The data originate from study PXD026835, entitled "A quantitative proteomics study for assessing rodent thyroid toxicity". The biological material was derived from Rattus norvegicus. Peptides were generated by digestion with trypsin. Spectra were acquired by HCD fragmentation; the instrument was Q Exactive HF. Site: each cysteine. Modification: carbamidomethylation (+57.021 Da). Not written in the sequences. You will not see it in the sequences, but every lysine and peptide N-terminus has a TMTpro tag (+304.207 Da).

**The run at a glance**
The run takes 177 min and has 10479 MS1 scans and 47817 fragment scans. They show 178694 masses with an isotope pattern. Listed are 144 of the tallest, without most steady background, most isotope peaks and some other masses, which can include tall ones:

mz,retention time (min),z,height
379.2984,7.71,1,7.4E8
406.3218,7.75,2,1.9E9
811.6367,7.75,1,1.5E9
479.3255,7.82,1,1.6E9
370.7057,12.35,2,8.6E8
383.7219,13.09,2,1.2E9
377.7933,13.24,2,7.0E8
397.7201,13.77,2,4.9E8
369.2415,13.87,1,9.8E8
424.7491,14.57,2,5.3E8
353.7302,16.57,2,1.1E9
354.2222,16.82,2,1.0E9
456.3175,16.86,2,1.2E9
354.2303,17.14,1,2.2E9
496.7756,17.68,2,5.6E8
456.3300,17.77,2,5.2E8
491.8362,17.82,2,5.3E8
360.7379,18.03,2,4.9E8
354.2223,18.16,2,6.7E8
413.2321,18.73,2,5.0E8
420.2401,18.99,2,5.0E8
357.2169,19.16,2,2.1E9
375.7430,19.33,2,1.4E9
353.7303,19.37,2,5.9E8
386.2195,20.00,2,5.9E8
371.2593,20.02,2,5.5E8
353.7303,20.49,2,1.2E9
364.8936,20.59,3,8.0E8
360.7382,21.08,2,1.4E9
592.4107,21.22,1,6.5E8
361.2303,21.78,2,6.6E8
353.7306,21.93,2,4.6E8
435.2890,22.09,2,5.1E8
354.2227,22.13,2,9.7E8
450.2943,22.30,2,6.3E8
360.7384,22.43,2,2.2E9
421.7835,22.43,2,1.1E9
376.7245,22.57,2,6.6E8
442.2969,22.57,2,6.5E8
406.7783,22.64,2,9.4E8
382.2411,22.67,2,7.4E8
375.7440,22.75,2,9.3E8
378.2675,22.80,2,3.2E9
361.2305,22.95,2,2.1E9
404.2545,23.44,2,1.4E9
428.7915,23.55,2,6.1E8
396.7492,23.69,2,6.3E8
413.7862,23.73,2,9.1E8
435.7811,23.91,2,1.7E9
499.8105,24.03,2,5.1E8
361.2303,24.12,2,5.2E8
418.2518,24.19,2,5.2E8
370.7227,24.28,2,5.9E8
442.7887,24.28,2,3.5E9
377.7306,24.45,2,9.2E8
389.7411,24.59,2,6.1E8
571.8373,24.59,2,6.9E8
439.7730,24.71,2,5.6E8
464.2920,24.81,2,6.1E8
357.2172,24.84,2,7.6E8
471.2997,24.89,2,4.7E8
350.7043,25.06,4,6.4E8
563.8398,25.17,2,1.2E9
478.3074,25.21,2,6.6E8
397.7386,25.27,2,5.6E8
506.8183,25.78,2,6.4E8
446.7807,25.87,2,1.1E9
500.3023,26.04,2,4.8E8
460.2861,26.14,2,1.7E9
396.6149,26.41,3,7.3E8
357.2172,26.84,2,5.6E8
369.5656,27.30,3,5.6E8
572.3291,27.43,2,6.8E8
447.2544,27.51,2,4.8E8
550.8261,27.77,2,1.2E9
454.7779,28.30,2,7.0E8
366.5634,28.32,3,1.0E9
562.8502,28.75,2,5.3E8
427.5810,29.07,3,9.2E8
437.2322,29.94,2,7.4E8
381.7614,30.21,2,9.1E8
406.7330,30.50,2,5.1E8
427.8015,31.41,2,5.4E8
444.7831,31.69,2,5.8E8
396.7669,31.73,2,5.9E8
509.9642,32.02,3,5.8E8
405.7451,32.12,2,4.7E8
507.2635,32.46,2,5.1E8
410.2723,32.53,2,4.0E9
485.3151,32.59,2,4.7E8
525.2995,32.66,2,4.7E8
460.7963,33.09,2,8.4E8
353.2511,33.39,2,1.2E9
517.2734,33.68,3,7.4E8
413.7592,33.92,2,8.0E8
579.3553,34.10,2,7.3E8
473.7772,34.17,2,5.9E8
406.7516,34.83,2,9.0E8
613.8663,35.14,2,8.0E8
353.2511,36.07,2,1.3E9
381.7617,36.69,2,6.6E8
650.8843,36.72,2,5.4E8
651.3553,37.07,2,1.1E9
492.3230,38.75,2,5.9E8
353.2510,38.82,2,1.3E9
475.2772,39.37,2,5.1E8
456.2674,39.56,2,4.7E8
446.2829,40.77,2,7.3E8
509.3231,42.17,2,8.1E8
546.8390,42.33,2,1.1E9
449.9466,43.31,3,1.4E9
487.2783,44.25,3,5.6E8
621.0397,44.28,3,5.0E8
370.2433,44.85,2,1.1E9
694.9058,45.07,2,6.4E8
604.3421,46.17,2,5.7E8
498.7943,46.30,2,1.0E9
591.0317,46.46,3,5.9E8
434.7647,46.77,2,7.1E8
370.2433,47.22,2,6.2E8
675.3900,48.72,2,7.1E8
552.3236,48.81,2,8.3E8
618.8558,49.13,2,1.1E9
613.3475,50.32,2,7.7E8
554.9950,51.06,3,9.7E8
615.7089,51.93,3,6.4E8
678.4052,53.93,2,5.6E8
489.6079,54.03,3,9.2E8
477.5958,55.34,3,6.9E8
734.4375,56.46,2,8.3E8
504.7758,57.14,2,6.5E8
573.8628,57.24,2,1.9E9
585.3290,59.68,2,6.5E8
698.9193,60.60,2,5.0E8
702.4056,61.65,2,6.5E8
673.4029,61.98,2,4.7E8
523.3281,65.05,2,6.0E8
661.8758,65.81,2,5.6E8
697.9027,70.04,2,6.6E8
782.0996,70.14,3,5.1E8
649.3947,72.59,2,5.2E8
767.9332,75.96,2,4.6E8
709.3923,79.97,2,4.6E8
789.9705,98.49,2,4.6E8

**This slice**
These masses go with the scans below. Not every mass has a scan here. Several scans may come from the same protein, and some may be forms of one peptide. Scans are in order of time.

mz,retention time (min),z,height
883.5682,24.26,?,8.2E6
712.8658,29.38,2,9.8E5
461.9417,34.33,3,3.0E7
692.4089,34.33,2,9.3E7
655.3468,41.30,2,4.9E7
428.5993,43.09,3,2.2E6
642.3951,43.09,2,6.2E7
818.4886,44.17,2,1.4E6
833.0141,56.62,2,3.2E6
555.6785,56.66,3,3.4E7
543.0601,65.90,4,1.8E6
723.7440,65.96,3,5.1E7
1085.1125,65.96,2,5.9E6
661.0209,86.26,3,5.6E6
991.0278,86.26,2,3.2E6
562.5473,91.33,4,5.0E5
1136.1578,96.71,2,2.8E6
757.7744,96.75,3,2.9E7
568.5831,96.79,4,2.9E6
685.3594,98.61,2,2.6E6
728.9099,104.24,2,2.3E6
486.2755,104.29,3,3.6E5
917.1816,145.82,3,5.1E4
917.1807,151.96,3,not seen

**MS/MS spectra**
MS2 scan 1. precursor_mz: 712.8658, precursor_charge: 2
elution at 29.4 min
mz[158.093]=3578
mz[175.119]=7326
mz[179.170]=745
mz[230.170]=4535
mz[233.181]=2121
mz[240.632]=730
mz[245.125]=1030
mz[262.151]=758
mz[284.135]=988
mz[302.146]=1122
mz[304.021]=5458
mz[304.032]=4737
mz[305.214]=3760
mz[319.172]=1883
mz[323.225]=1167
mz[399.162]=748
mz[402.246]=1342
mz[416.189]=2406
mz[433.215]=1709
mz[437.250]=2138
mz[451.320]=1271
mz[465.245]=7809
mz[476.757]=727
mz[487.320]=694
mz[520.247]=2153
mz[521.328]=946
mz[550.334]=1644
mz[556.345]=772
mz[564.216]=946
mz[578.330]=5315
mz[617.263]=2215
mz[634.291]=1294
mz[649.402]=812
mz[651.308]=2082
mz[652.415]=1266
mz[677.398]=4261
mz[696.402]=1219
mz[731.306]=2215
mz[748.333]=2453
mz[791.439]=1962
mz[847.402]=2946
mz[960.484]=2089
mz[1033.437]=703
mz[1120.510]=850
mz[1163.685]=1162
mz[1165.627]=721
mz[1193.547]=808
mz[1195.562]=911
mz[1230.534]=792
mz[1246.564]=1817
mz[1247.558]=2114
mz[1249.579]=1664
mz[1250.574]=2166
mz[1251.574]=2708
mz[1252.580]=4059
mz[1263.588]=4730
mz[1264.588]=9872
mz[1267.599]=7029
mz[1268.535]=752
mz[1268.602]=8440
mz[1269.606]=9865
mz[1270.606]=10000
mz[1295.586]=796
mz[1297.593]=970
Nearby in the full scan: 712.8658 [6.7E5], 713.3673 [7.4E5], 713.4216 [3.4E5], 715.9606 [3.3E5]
Top hit: CIVNNSNGSR
Conf.: 0.99
From: Ketohexokinase (Khk, Q02974)
Marked peaks: 158.093 y1-NH3, 175.119 y1, 245.125 y2-NH3, 262.151 y2, 302.146 y3-NH3, 305.214 tag ion, 319.172 y3, 416.189 y4-NH3, 433.215 y4, 437.250 a1, 465.245 b1, 520.247 y5, 550.334 a2, 578.330 b2, 617.263 y6-NH3, 634.291 y6, 649.402 a3, 677.398 b3, 731.306 y7-NH3, 748.333 y7, 791.439 b4, 847.402 y8, 960.484 y9

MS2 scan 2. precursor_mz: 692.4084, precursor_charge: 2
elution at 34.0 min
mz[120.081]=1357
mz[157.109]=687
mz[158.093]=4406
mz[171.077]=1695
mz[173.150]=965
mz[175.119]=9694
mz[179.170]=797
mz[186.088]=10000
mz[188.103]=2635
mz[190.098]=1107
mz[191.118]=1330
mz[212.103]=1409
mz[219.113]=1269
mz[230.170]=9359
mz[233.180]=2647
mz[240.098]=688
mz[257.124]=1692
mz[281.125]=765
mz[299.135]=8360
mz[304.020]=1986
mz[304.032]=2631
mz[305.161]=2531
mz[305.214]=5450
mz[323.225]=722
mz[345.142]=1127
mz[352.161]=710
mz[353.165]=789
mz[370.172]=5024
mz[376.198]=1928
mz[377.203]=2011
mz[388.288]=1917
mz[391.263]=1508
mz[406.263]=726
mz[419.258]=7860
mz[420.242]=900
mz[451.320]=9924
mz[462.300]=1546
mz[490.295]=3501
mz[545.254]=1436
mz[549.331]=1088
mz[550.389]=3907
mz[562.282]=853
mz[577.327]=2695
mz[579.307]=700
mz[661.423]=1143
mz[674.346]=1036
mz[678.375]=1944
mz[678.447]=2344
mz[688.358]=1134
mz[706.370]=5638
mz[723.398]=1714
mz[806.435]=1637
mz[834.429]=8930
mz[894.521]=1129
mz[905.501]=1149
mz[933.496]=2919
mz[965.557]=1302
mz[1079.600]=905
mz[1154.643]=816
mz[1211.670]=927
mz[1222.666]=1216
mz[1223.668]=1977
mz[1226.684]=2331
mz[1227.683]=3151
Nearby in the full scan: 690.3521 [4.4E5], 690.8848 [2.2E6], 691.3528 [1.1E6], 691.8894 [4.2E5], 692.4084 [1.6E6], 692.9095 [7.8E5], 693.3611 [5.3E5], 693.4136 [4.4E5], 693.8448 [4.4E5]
Top hit: NASEQVK
Conf.: 0.99
From: Ketohexokinase (Khk, Q02974)
Marked peaks: 305.214 tag ion, 345.142 internal SEQ, 391.263 a1, 419.258 b1, 451.320 y1, 462.300 a2, 490.295 b2, 549.331 a3, 550.389 y2, 577.327 b3, 661.423 y3-NH3, 678.375 a4, 678.447 y3, 688.358 b4-H2O, 706.370 b4, 806.435 a5, 834.429 b5, 894.521 y5, 905.501 a6, 933.496 b6, 965.557 y6

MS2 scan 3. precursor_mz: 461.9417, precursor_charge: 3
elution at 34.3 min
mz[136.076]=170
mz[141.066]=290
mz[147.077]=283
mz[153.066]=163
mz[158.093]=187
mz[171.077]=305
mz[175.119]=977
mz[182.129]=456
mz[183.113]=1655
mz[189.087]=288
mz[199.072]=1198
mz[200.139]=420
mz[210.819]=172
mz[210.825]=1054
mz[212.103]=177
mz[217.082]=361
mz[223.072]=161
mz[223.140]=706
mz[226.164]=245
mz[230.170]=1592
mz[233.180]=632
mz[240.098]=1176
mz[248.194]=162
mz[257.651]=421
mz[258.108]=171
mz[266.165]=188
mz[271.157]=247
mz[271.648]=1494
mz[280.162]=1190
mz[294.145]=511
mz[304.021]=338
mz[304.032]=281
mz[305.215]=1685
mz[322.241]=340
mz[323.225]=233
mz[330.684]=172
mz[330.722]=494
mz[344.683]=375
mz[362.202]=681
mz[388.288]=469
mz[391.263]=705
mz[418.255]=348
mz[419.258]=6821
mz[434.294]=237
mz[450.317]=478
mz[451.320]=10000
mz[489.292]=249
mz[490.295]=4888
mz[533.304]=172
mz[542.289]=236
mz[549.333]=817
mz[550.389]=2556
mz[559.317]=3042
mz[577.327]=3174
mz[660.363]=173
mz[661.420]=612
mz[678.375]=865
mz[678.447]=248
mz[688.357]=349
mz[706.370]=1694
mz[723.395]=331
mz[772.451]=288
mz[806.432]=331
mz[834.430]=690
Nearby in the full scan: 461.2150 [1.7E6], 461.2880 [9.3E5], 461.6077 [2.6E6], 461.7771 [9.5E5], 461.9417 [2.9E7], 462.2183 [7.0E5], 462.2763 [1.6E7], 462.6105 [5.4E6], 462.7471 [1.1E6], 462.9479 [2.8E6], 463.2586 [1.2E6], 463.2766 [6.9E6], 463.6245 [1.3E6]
Same neutral mass as scan 2, at another charge and at about the same time. Recurring here: that scan's b1, b2, b3, b4, b5, y1, y2 and y3.
Top hit: NASEQVK
Conf.: 0.99
From: Ketohexokinase (Khk, Q02974)
Marked peaks: 189.087 internal SE-CO, 199.072 internal SE-H2O, 217.082 internal SE, 226.164 y1 2+, 240.098 internal EQ-H2O, 258.108 internal EQ, 305.215 tag ion, 391.263 a1, 419.258 b1, 434.294 y1-NH3, 451.320 y1, 490.295 b2, 549.333 a3, 550.389 y2, 559.317 b3-H2O, 577.327 b3, 661.420 y3-NH3, 678.375 a4, 678.447 y3, 688.357 b4-H2O, 706.370 b4, 806.432 a5, 834.430 b5

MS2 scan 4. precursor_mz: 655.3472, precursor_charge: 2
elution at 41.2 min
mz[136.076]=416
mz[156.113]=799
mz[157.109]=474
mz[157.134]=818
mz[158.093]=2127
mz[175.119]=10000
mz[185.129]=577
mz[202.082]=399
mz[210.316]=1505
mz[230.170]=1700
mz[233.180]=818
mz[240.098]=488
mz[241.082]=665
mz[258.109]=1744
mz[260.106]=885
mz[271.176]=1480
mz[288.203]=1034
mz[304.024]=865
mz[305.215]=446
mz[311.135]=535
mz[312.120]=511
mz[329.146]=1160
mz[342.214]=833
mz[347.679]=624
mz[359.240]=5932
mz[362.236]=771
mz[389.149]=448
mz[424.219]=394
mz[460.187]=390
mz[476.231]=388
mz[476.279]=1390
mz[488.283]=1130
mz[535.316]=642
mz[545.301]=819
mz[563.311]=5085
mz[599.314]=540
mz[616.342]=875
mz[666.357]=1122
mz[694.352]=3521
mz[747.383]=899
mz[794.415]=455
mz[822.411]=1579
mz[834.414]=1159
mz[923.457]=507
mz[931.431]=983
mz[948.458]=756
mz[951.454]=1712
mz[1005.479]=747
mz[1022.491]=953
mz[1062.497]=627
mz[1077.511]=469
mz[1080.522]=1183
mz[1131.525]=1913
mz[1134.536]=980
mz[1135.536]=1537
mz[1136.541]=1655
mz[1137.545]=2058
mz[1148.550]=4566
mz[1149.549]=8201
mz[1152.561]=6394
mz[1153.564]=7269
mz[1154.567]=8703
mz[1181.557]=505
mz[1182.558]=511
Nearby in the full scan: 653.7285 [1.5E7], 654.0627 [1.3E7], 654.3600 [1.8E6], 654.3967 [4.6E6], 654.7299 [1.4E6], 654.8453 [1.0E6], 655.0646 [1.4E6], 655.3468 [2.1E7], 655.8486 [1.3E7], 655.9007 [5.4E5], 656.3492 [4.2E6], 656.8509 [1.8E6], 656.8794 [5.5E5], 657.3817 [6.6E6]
Top hit: GNSMQEALR
Conf.: 0.99
From: Ketohexokinase (Khk, Q02974)
Marked peaks: 157.109 y1-H2O, 157.134 internal AL-CO, 158.093 y1-NH3, 175.119 y1, 185.129 internal AL, 202.082 internal NS, 240.098 internal QE-H2O, 258.109 internal QE, 260.106 internal MQ, 271.176 y2-NH3, 288.203 y2, 305.215 tag ion, 311.135 internal QEA-H2O, 329.146 internal QEA, 342.214 y3-NH3, 359.240 y3, 362.236 b1, 389.149 internal MQE, 460.187 internal MQEA, 476.279 b2, 488.283 y4, 535.316 a3, 545.301 b3-H2O, 563.311 b3, 599.314 y5-NH3, 616.342 y5, 666.357 a4, 694.352 b4, 747.383 y6, 794.415 a5, 822.411 b5, 834.414 y7, 923.457 a6, 931.431 y8-NH3, 948.458 y8, 951.454 b6, 1022.491 b7

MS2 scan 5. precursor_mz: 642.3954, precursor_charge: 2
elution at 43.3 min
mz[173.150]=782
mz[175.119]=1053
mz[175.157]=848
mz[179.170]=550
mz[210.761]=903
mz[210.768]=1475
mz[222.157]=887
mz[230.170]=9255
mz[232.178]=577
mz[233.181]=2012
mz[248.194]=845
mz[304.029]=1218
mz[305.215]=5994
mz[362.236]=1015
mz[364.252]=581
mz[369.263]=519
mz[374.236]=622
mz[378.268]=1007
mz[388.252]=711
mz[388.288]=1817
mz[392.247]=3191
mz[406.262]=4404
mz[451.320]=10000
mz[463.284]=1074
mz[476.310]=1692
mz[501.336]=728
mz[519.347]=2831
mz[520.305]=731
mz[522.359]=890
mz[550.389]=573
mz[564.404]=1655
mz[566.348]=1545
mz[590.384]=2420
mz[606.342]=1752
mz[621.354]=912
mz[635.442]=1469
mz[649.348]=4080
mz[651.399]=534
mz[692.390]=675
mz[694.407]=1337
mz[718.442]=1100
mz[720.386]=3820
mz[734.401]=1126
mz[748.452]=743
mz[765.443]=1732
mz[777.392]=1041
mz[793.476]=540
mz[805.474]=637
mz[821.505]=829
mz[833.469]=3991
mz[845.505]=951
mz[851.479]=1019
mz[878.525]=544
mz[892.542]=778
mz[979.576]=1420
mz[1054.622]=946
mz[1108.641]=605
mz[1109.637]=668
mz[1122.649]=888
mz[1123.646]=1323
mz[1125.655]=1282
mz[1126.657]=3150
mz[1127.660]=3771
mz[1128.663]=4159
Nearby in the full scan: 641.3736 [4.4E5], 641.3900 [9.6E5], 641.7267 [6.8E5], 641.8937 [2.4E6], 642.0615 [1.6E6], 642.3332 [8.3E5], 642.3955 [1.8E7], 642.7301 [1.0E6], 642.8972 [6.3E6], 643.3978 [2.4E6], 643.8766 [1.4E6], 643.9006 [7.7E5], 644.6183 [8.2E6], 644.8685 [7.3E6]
Top hit: SAGEALK
Conf.: 0.99
From: Ketohexokinase (Khk, Q02974)
Marked peaks: 305.215 tag ion, 364.252 a1, 374.236 y4-NH3 2+, 392.247 b1, 451.320 y1, 463.284 b2, 520.305 b3, 564.404 y2, 621.354 a4, 635.442 y3, 649.348 b4, 692.390 a5, 720.386 b5, 805.474 a6, 821.505 y5, 833.469 b6, 892.542 y6

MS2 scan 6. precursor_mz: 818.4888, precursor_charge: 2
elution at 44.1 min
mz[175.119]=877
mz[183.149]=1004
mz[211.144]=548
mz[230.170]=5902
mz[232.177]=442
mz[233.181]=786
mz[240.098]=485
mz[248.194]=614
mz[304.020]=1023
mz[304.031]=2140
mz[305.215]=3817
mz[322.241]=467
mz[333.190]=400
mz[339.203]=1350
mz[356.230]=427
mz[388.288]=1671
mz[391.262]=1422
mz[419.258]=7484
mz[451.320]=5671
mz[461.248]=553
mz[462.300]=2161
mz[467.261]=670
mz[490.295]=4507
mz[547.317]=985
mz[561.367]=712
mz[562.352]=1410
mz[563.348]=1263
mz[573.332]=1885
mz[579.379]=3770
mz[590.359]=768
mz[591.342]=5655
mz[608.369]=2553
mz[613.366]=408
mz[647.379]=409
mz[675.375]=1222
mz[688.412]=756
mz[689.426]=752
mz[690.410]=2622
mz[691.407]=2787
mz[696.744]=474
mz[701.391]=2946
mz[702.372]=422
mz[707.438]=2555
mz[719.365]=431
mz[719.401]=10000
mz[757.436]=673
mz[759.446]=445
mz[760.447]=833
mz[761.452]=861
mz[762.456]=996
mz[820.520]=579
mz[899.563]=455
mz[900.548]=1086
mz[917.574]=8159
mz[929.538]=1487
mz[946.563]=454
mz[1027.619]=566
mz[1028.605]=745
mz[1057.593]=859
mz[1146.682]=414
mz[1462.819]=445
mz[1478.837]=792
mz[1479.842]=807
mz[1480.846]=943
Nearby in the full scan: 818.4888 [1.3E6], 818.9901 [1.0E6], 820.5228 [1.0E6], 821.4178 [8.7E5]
Top hit: NATQPLQQK
Conf.: 0.99
From: Ketohexokinase (Khk, Q02974)
Marked peaks: 183.149 internal PL-CO, 211.144 internal PL, 305.215 tag ion, 339.203 internal QPL, 391.262 a1, 419.258 b1, 451.320 y1, 462.300 a2, 467.261 internal QPLQ, 490.295 b2, 561.367 y2-H2O, 562.352 y2-NH3, 563.348 a3, 573.332 b3-H2O, 579.379 y2, 591.342 b3, 689.426 y3-H2O, 690.410 y3-NH3, 691.407 a4, 701.391 b4-H2O, 702.372 b4-NH3, 707.438 y3, 719.401 b4, 820.520 y4, 900.548 y5-NH3, 917.574 y5, 929.538 b6, 1028.605 y6-NH3, 1057.593 b7, 1146.682 y7

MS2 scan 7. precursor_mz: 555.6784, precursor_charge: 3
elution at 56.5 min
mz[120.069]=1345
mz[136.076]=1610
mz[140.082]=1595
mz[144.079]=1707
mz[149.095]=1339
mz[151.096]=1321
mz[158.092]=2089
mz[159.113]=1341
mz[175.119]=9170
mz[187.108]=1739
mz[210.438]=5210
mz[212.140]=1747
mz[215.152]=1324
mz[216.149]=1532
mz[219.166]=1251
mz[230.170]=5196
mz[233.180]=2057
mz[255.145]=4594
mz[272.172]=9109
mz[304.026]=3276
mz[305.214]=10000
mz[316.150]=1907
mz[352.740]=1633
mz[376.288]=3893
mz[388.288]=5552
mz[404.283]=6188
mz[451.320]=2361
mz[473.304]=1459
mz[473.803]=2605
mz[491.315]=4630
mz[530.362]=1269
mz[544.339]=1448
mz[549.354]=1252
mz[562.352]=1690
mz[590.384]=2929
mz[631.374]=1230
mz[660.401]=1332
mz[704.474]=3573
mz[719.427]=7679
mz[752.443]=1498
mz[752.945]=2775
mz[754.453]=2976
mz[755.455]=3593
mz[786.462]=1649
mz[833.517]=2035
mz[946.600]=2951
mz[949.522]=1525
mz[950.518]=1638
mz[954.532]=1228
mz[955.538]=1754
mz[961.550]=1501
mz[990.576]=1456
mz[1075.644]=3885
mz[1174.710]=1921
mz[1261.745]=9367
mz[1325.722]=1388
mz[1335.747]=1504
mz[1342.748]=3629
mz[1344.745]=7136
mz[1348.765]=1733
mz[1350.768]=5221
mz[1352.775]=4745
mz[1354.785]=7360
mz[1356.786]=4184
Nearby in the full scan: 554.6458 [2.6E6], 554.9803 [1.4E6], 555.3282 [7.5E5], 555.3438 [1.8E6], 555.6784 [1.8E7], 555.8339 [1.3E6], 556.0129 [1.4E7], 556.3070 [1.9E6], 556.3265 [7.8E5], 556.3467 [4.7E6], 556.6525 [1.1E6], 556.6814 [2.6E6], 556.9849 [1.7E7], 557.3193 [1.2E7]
Top hit: VSVEIEKPR
Conf.: 0.99
From: Ketohexokinase (Khk, Q02974)
Marked peaks: 158.092 y1-NH3, 159.113 internal SV-CO, 175.119 y1, 187.108 internal SV, 255.145 y2-NH3, 272.172 y2, 305.214 tag ion, 316.150 internal SVE, 352.740 y3 2+, 376.288 a1, 404.283 b1, 473.304 b2-H2O, 473.803 y5 2+, 491.315 b2, 530.362 internal KP, 544.339 internal EK-H2O, 562.352 internal EK, 590.384 b3, 631.374 y8 2+, 704.474 y3, 719.427 b4, 833.517 y4, 946.600 y5, 961.550 b6, 1075.644 y6, 1174.710 y7, 1261.745 y8

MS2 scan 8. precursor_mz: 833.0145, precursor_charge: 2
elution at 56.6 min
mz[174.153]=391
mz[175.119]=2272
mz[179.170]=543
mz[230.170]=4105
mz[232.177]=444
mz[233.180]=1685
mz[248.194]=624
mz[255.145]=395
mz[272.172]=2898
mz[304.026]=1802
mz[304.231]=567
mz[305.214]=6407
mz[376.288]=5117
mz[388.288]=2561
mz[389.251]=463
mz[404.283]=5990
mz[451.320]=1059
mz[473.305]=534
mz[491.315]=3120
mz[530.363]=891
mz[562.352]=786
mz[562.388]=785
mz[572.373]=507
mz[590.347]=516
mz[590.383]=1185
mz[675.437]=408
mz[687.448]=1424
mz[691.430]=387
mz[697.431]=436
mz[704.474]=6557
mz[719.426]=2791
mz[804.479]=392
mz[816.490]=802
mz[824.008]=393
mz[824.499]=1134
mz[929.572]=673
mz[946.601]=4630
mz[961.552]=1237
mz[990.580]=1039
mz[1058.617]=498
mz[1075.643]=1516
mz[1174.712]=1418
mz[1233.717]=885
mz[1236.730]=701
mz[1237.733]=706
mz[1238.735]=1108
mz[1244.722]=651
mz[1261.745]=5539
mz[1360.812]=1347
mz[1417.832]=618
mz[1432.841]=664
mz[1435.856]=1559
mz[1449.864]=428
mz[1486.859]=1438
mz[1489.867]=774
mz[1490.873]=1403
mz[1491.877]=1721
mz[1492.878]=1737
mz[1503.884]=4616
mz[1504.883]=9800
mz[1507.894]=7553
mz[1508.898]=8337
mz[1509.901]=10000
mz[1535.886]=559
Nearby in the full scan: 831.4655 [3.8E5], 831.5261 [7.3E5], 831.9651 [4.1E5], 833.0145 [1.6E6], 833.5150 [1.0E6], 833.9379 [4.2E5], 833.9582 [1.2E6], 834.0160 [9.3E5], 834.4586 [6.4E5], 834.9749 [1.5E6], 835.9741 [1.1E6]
The same neutral mass as scan 7, in a different charge state and at about the same time. Shared peaks include that scan's b6, y1, y2, y3, y5, y6, y7 and y8.
Top hit: VSVEIEKPR
Conf.: 0.99
From: Ketohexokinase (Khk, Q02974)
Marked peaks: 175.119 y1, 255.145 y2-NH3, 272.172 y2, 305.214 tag ion, 376.288 a1, 404.283 b1, 473.305 b2-H2O, 491.315 b2, 562.388 a3, 572.373 b3-H2O, 590.383 b3, 675.437 internal IEK, 687.448 y3-NH3, 691.430 a4, 697.431 b7 2+, 704.474 y3, 719.426 b4, 804.479 internal EIEK, 816.490 y4-NH3, 824.008 parent-H2O 2+, 824.499 parent-NH3 2+, 929.572 y5-NH3, 946.601 y5, 961.552 b6, 1058.617 y6-NH3, 1075.643 y6, 1174.712 y7, 1244.722 y8-NH3, 1261.745 y8

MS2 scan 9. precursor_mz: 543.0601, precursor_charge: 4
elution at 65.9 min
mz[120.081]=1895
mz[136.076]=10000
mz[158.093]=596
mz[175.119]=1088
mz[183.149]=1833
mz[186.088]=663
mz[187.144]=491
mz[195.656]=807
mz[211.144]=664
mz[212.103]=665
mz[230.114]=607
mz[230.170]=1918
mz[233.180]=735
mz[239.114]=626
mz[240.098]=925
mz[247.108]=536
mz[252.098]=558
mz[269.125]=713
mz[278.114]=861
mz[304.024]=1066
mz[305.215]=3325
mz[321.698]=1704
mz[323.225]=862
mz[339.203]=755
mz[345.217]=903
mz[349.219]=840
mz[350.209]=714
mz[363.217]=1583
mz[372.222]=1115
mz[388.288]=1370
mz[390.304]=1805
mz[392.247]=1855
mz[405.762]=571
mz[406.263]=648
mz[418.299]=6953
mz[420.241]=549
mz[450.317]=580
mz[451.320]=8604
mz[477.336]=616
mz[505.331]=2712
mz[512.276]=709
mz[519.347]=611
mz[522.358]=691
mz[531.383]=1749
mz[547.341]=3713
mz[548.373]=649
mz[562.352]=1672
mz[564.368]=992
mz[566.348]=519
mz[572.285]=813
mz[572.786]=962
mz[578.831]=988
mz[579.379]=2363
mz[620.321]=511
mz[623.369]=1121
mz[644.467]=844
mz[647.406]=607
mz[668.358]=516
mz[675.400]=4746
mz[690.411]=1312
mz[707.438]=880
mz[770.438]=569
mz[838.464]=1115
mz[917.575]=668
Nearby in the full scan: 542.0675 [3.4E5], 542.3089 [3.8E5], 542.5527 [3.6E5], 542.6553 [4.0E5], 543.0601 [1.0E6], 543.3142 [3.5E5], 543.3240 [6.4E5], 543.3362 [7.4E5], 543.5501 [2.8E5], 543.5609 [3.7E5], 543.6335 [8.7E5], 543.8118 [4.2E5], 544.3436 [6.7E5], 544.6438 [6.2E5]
Against scan 6, this peptide measures about 533.25 Da heavier. Recurring here: that scan's y1, y2, y3 and y5.
Top hit: IEQYNATQPLQQK
Conf.: 0.99
From: Ketohexokinase (Khk, Q02974)
Marked peaks: 136.076 imm. Y, 158.093 internal NA-CO, 183.149 internal PL-CO, 186.088 internal NA, 211.144 internal PL, 212.103 internal TQ-H2O, 230.114 internal TQ, 278.114 internal YN, 305.215 tag ion, 339.203 internal QPL, 390.304 a1, 418.299 b1, 451.320 y1, 519.347 a2, 547.341 b2, 562.352 y2-NH3, 579.379 y2, 647.406 a3, 675.400 b3, 690.411 y3-NH3, 707.438 y3, 838.464 b4, 917.575 y5

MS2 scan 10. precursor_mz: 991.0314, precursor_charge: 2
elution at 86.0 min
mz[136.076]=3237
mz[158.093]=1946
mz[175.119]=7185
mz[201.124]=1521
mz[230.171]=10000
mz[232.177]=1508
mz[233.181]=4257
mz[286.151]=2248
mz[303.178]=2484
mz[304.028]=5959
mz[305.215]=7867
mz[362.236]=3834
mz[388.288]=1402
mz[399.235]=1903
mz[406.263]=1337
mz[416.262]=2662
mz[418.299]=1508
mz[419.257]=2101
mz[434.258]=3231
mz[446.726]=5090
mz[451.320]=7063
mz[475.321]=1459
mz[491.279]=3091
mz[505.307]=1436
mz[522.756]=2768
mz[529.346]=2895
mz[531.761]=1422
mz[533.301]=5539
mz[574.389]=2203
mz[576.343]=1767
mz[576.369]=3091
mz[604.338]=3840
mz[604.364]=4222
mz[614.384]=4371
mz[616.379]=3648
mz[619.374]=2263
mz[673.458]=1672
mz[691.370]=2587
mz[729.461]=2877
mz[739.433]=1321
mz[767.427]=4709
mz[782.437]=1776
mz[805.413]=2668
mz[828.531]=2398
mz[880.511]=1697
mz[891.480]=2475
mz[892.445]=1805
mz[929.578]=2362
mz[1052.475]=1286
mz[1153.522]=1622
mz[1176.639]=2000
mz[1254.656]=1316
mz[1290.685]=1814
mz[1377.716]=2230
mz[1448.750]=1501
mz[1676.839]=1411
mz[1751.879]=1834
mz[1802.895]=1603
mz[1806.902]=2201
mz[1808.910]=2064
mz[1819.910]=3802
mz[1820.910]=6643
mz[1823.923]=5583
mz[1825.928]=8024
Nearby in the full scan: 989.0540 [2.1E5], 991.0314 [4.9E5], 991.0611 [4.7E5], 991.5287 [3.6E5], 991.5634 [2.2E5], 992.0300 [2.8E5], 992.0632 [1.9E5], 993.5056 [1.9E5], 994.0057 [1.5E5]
Top hit: GGNASNSCTVLSLLGAR
Conf.: 0.99
From: Ketohexokinase (Khk, Q02974)
Marked peaks: 158.093 y1-NH3, 175.119 y1, 286.151 y3-NH3, 303.178 y3, 305.215 tag ion, 362.236 b1, 399.235 y4-NH3, 416.262 y4, 419.257 b2, 505.307 a3, 529.346 y5, 533.301 b3, 576.343 a4, 604.338 b4, 616.379 y6, 691.370 b5, 729.461 y7, 805.413 b6, 828.531 y8, 892.445 b7, 929.578 y9, 1052.475 b8, 1153.522 b9, 1176.639 y11, 1290.685 y12, 1377.716 y13, 1448.750 y14

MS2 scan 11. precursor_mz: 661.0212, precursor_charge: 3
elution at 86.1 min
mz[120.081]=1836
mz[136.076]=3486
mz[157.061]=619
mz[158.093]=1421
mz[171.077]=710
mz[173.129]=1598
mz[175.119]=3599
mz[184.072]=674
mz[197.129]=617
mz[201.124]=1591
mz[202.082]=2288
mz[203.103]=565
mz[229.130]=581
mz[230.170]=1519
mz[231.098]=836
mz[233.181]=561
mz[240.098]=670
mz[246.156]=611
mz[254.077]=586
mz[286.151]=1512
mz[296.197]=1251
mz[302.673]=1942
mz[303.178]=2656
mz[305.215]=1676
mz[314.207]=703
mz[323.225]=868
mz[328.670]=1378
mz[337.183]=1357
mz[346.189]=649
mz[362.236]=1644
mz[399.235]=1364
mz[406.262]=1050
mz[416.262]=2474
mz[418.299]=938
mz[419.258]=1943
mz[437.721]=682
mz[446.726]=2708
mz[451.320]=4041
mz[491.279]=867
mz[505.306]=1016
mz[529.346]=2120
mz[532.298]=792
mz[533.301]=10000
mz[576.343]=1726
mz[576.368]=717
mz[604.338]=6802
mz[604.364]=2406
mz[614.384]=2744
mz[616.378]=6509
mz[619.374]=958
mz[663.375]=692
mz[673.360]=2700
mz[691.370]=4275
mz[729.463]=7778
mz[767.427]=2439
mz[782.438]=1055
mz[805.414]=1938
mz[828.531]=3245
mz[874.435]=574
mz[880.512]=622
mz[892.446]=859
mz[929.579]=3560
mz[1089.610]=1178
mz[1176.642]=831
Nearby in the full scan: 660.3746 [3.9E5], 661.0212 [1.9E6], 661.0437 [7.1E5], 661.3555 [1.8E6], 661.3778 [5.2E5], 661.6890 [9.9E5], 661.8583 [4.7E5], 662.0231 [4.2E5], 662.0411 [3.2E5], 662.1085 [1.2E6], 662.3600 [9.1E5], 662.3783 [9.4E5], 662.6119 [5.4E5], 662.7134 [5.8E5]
Same neutral mass as scan 10, in a different charge state and at about the same time. The peaks in common include that scan's y3, y4, y5, y6, y7, y8, y9 and y11.
Top hit: GGNASNSCTVLSLLGAR
Conf.: 0.99
From: Ketohexokinase (Khk, Q02974)
Marked peaks: 158.093 y1-NH3, 173.129 internal TV-CO, 175.119 y1, 184.072 internal SN-H2O, 201.124 internal TV, 202.082 internal SN, 229.130 y2-NH3, 246.156 y2, 286.151 y3-NH3, 296.197 internal TVL-H2O, 303.178 y3, 305.215 tag ion, 314.207 internal TVL, 362.236 b1, 399.235 y4-NH3, 416.262 y4, 419.258 b2, 505.306 a3, 529.346 y5, 533.301 b3, 576.343 a4, 604.338 b4, 616.378 y6, 663.375 a5, 673.360 b5-H2O, 691.370 b5, 729.463 y7, 805.414 b6, 828.531 y8, 874.435 b7-H2O, 892.446 b7, 929.579 y9, 1089.610 y10, 1176.642 y11

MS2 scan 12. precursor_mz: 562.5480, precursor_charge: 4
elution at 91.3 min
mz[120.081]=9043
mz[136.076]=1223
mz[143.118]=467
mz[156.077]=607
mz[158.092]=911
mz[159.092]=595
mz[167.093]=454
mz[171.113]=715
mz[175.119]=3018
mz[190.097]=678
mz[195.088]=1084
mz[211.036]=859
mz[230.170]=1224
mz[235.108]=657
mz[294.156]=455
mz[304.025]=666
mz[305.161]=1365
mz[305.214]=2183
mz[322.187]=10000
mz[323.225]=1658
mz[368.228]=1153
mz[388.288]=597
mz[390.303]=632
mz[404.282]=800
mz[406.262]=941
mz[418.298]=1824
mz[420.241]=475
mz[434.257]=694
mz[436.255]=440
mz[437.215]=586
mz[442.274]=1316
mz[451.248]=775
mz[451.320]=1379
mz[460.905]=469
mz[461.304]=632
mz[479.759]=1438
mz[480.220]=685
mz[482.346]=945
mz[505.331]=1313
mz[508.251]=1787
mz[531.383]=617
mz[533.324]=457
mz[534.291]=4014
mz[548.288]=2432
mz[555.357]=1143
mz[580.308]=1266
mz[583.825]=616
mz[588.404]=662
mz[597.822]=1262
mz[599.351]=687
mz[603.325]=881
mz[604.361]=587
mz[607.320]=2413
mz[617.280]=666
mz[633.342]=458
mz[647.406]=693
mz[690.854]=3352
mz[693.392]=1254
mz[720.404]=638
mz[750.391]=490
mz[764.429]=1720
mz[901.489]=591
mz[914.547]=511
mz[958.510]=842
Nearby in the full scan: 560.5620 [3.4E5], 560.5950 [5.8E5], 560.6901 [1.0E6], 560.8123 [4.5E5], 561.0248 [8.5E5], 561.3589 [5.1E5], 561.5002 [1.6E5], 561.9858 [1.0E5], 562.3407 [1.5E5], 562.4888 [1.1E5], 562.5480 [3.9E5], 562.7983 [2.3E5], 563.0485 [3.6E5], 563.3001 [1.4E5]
Top hit: MGSLAHGHVADFLVADFR
Conf.: 0.99
From: Ketohexokinase (Khk, Q02974)
Marked peaks: 120.081 imm. F, 143.118 internal VA-CO, 158.092 y1-NH3, 167.093 internal HG-CO, 171.113 internal VA, 175.119 y1, 195.088 internal HG, 294.156 internal GHV, 305.161 y2-NH3, 305.214 tag ion, 322.187 y2, 436.255 b1, 437.215 y3, 451.248 b6 2+, 460.905 b11 3+, 479.759 b7 2+, 508.251 y4, 548.288 b8 2+, 580.308 b3, 597.822 b9 2+, 607.320 y5, 633.342 b10 2+, 690.854 b11 2+, 693.392 b4, 720.404 y6, 764.429 b5, 901.489 b6, 958.510 b7

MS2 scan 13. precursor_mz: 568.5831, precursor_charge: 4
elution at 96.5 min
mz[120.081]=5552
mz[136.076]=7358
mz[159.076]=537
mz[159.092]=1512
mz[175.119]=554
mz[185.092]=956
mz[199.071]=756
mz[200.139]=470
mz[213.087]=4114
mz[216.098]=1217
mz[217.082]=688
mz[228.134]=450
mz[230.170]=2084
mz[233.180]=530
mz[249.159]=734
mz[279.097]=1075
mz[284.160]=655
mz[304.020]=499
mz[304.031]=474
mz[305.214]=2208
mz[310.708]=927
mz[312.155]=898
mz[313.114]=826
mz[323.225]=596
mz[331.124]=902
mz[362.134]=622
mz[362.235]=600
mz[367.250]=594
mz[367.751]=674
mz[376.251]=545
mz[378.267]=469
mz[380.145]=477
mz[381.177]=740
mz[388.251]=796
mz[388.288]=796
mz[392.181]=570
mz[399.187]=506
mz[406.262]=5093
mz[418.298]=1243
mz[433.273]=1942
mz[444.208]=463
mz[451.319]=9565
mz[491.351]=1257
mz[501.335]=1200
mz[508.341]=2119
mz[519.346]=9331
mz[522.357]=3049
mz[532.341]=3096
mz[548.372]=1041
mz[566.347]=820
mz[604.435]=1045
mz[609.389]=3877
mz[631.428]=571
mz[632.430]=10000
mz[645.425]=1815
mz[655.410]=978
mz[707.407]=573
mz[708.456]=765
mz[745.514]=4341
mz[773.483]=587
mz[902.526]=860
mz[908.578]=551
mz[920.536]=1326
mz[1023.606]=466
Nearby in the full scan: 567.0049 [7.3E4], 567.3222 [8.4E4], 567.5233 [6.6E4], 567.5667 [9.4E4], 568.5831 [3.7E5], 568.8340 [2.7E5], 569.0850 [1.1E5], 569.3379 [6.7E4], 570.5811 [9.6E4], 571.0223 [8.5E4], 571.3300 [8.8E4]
Top hit: TIILYDTNLPDVSAK
Conf.: 0.99
From: Ketohexokinase (Khk, Q02974)
Marked peaks: 136.076 imm. Y, 159.076 internal SA, 185.092 internal PD-CO, 199.071 internal DT-H2O, 200.139 internal NL-CO, 213.087 internal PD, 216.098 internal TN, 217.082 internal DT, 228.134 internal NL, 279.097 internal YD, 305.214 tag ion, 312.155 internal PDV, 313.114 internal DTN-H2O, 331.124 internal DTN, 362.134 internal YDT-H2O, 378.267 a1, 380.145 internal YDT, 392.181 internal LYD, 399.187 internal PDVS, 406.262 b1, 444.208 internal DTNL, 451.319 y1, 491.351 a2, 501.335 b2-H2O, 519.346 b2, 522.357 y2, 604.435 a3, 609.389 y3, 632.430 b3, 708.456 y4, 745.514 b4, 902.526 y6-H2O, 908.578 b5, 920.536 y6, 1023.606 b6

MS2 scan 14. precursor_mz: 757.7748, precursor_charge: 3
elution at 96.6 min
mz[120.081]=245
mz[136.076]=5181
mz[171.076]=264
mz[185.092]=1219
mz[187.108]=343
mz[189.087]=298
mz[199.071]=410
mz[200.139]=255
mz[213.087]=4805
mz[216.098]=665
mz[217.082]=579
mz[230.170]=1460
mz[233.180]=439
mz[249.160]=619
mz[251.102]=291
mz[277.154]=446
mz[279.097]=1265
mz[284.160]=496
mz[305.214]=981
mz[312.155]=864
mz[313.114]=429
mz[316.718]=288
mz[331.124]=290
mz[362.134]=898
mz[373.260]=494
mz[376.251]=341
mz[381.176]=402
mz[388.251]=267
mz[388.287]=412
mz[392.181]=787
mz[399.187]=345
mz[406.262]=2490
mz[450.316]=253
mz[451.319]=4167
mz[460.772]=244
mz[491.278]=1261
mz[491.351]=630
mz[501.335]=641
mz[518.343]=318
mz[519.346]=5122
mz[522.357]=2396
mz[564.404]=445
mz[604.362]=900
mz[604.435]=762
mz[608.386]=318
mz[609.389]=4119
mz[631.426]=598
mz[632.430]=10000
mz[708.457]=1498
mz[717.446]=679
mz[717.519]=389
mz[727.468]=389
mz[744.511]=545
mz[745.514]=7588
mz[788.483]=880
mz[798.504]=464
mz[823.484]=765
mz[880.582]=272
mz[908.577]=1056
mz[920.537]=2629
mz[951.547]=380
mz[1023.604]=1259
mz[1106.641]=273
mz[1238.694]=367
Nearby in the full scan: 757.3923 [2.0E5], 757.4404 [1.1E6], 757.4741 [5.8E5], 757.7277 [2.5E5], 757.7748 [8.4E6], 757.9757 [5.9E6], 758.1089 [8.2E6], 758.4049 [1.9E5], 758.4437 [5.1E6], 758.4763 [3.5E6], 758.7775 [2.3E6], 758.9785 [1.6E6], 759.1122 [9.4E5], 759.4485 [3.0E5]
The same neutral mass as scan 13, in a different charge state and at about the same time. The peaks in common include scan 13's b4, b5, b6, y1, y2, y3, y4 and y6.
Top hit: TIILYDTNLPDVSAK
Conf.: 0.99
From: Ketohexokinase (Khk, Q02974)
Marked peaks: 136.076 imm. Y, 185.092 internal PD-CO, 187.108 internal VS, 189.087 internal DT-CO, 199.071 internal DT-H2O, 213.087 internal PD, 216.098 internal TN, 217.082 internal DT, 249.160 internal LY-CO, 251.102 internal YD-CO, 277.154 internal LY, 279.097 internal YD, 305.214 tag ion, 312.155 internal PDV, 313.114 internal DTN-H2O, 331.124 internal DTN, 392.181 internal LYD, 399.187 internal PDVS, 406.262 b1, 451.319 y1, 460.772 y6 2+, 491.351 a2, 501.335 b2-H2O, 519.346 b2, 522.357 y2, 604.435 a3, 609.389 y3, 632.430 b3, 708.457 y4, 717.519 a4, 745.514 b4, 823.484 y5, 880.582 a5, 908.577 b5, 920.537 y6, 1023.604 b6, 1106.641 b7-H2O, 1238.694 b8

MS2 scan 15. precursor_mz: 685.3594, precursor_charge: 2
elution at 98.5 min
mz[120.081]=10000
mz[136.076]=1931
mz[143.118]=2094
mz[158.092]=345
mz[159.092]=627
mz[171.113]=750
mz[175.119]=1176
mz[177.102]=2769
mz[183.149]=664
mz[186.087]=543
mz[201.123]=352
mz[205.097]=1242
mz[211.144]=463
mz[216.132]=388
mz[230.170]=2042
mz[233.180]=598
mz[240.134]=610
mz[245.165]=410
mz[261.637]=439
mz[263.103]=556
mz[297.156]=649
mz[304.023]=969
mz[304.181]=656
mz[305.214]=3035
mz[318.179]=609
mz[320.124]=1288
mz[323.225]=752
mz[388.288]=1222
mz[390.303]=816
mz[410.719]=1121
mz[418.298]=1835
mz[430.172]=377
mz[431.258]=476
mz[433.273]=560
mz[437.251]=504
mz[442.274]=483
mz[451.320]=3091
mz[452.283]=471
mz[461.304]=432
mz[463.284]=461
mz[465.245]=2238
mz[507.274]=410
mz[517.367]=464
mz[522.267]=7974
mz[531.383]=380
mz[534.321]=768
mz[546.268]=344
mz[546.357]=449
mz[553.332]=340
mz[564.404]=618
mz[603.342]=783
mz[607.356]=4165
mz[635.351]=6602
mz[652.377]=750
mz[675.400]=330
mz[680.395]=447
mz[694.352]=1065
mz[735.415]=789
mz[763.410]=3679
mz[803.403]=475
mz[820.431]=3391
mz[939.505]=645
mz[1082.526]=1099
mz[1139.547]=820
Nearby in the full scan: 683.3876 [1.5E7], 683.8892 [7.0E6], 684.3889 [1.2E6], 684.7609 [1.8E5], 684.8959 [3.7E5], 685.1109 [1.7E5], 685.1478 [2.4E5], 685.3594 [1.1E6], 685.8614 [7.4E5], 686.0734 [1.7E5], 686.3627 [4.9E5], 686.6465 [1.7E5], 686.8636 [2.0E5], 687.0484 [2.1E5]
Top hit: CGLQGFDGIV
Conf.: 0.99
From: Ketohexokinase (Khk, Q02974)
Marked peaks: 120.081 imm. F, 143.118 internal GL-CO, 158.092 internal QG-CO, 171.113 internal GL, 177.102 internal GF-CO, 186.087 internal QG, 205.097 internal GF, 263.103 internal FD, 305.214 tag ion, 320.124 internal GFD, 437.251 a1, 465.245 b1, 522.267 b2, 607.356 a3, 635.351 b3, 735.415 a4, 763.410 b4, 803.403 b5-NH3, 820.431 b5, 1082.526 b7, 1139.547 b8

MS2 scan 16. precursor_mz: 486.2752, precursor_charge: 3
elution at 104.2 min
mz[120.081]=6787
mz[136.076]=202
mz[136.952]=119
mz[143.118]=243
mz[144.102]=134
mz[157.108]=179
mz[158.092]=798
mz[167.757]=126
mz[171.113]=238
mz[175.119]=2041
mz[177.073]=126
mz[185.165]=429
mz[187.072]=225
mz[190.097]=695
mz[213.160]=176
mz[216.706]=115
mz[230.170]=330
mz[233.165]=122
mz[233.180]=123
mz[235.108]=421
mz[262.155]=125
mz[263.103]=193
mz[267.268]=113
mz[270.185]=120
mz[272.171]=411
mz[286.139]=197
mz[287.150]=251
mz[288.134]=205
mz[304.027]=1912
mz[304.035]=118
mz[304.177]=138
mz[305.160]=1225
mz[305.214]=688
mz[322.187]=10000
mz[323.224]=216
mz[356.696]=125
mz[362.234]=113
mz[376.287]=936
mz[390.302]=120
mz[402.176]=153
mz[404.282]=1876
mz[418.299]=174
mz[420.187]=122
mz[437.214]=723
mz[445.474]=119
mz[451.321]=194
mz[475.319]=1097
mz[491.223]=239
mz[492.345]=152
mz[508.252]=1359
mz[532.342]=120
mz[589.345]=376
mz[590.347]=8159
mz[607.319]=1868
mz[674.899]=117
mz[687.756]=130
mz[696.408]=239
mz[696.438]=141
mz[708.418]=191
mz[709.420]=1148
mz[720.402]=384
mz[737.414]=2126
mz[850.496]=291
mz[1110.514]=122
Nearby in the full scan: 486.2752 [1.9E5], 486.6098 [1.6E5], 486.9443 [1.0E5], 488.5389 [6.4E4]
Against scan 12, the neutral mass is about 790.36 Da lighter. Recurring here: scan 12's y1, y2, y3, y4, y5 and y6.
Top hit: VADFLVADFR
Conf.: 0.99
From: Ketohexokinase (Khk, Q02974)
Marked peaks: 120.081 imm. F, 143.118 internal VA-CO, 157.108 y1-H2O, 158.092 y1-NH3, 171.113 internal VA, 175.119 y1, 185.165 internal LV-CO, 187.072 internal AD, 213.160 internal LV, 235.108 internal DF-CO, 263.103 internal DF, 286.139 internal VAD, 304.177 y2-H2O, 305.160 y2-NH3, 305.214 tag ion, 322.187 y2, 376.287 a1, 404.282 b1, 420.187 y3-NH3, 437.214 y3, 475.319 b2, 491.223 y4-NH3, 508.252 y4, 590.347 b3, 607.319 y5, 709.420 a4, 720.402 y6, 737.414 b4, 850.496 b5

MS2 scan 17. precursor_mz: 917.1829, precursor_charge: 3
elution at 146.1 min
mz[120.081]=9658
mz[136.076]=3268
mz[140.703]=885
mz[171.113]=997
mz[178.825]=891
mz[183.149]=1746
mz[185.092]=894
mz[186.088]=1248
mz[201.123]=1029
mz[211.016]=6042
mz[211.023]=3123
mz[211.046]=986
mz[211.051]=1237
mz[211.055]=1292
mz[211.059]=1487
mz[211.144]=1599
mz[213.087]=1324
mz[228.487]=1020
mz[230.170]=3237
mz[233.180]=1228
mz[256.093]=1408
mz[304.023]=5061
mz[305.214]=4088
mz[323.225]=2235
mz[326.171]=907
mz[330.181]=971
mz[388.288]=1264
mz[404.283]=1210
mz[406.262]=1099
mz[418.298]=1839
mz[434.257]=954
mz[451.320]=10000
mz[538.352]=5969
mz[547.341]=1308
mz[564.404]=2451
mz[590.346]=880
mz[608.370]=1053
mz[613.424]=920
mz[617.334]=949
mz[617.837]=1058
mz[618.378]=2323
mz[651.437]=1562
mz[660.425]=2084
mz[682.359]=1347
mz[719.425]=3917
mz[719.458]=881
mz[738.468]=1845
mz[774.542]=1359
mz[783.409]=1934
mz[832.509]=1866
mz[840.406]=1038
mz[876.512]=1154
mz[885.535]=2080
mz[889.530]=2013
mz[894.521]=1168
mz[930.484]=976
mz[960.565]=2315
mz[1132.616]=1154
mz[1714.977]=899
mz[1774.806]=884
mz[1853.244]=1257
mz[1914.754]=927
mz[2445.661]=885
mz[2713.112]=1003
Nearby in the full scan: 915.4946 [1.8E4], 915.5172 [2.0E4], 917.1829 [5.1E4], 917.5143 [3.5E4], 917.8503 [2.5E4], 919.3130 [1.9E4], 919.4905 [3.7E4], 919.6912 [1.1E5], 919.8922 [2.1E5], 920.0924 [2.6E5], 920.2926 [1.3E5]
Top hit: VVDTLGAGDTFNASVIFSLSK
Conf.: 0.99
From: Ketohexokinase (Khk, Q02974)
Marked peaks: 120.081 imm. F, 186.088 internal GAG, 305.214 tag ion, 404.283 b1, 451.320 y1, 538.352 y2, 618.378 b3, 651.437 y3, 719.425 b4, 738.468 y4, 832.509 b5, 885.535 y5, 889.530 b6, 960.565 b7, 1132.616 b9

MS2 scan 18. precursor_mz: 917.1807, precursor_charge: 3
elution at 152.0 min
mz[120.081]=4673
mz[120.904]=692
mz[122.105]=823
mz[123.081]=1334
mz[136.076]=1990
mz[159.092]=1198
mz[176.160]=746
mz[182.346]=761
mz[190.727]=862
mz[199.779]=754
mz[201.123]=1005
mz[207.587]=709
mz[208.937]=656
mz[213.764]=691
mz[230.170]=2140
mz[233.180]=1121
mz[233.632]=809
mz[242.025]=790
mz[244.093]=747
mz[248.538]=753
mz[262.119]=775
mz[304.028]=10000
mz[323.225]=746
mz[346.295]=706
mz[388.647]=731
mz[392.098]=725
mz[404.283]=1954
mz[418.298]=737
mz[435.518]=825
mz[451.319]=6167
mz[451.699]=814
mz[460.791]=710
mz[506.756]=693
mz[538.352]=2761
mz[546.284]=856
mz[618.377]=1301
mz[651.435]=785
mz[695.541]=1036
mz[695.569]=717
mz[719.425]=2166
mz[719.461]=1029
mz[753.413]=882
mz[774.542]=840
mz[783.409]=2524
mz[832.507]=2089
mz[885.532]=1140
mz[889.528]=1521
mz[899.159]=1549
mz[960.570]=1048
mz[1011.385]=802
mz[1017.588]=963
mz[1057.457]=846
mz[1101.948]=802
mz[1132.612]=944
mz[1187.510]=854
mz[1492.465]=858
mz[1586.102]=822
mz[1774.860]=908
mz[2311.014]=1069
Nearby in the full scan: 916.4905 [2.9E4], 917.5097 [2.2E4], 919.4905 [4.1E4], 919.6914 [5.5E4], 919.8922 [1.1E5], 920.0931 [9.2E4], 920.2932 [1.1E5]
Same precursor as scan 17, but 6 min later. Recurring here: scan 17's b5, b6, b7, b9, y1, y2, y3 and y5.
Top hit: VVDTLGAGDTFNASVIFSLSK
Conf.: 0.99
From: Ketohexokinase (Khk, Q02974)
Marked peaks: 120.081 imm. F, 244.093 internal AGD, 404.283 b1, 451.319 y1, 538.352 y2, 618.377 b3, 651.435 y3, 719.425 b4, 832.507 b5, 885.532 y5, 889.528 b6, 960.570 b7, 1017.588 b8, 1132.612 b9

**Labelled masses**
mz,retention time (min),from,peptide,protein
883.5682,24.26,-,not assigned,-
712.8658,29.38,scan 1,CIVNNSNGSR,Khk
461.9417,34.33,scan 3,NASEQVK,Khk
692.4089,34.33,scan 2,NASEQVK,Khk
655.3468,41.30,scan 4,GNSMQEALR,Khk
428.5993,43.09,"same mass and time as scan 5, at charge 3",SAGEALK,Khk
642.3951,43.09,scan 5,SAGEALK,Khk
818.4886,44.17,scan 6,NATQPLQQK,Khk
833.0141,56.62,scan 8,VSVEIEKPR,Khk
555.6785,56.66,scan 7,VSVEIEKPR,Khk
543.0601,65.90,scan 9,IEQYNATQPLQQK,Khk
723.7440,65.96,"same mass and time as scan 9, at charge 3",IEQYNATQPLQQK,Khk
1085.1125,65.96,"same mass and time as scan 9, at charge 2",IEQYNATQPLQQK,Khk
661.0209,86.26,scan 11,GGNASNSCTVLSLLGAR,Khk
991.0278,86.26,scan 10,GGNASNSCTVLSLLGAR,Khk
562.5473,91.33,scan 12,MGSLAHGHVADFLVADFR,Khk
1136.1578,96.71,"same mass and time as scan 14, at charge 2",TIILYDTNLPDVSAK,Khk
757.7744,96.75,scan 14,TIILYDTNLPDVSAK,Khk
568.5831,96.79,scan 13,TIILYDTNLPDVSAK,Khk
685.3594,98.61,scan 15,CGLQGFDGIV,Khk
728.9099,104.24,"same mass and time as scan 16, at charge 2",VADFLVADFR,Khk
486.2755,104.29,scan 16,VADFLVADFR,Khk
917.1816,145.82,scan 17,VVDTLGAGDTFNASVIFSLSK,Khk
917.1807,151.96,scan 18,VVDTLGAGDTFNASVIFSLSK,Khk

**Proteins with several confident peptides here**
- Scans 1, 2, 3, 4, 5, 6, 7, 8, 9, 10, 11, 12, 13, 14, 15, 16, 17 and 18: 13 peptides of Ketohexokinase (Khk, Q02974). These scans cover residues 40-56, 60-77, 99-123, 142-148, 153-165, 168-176, 203-209, 250-279 and 289-298 of its 298 residues.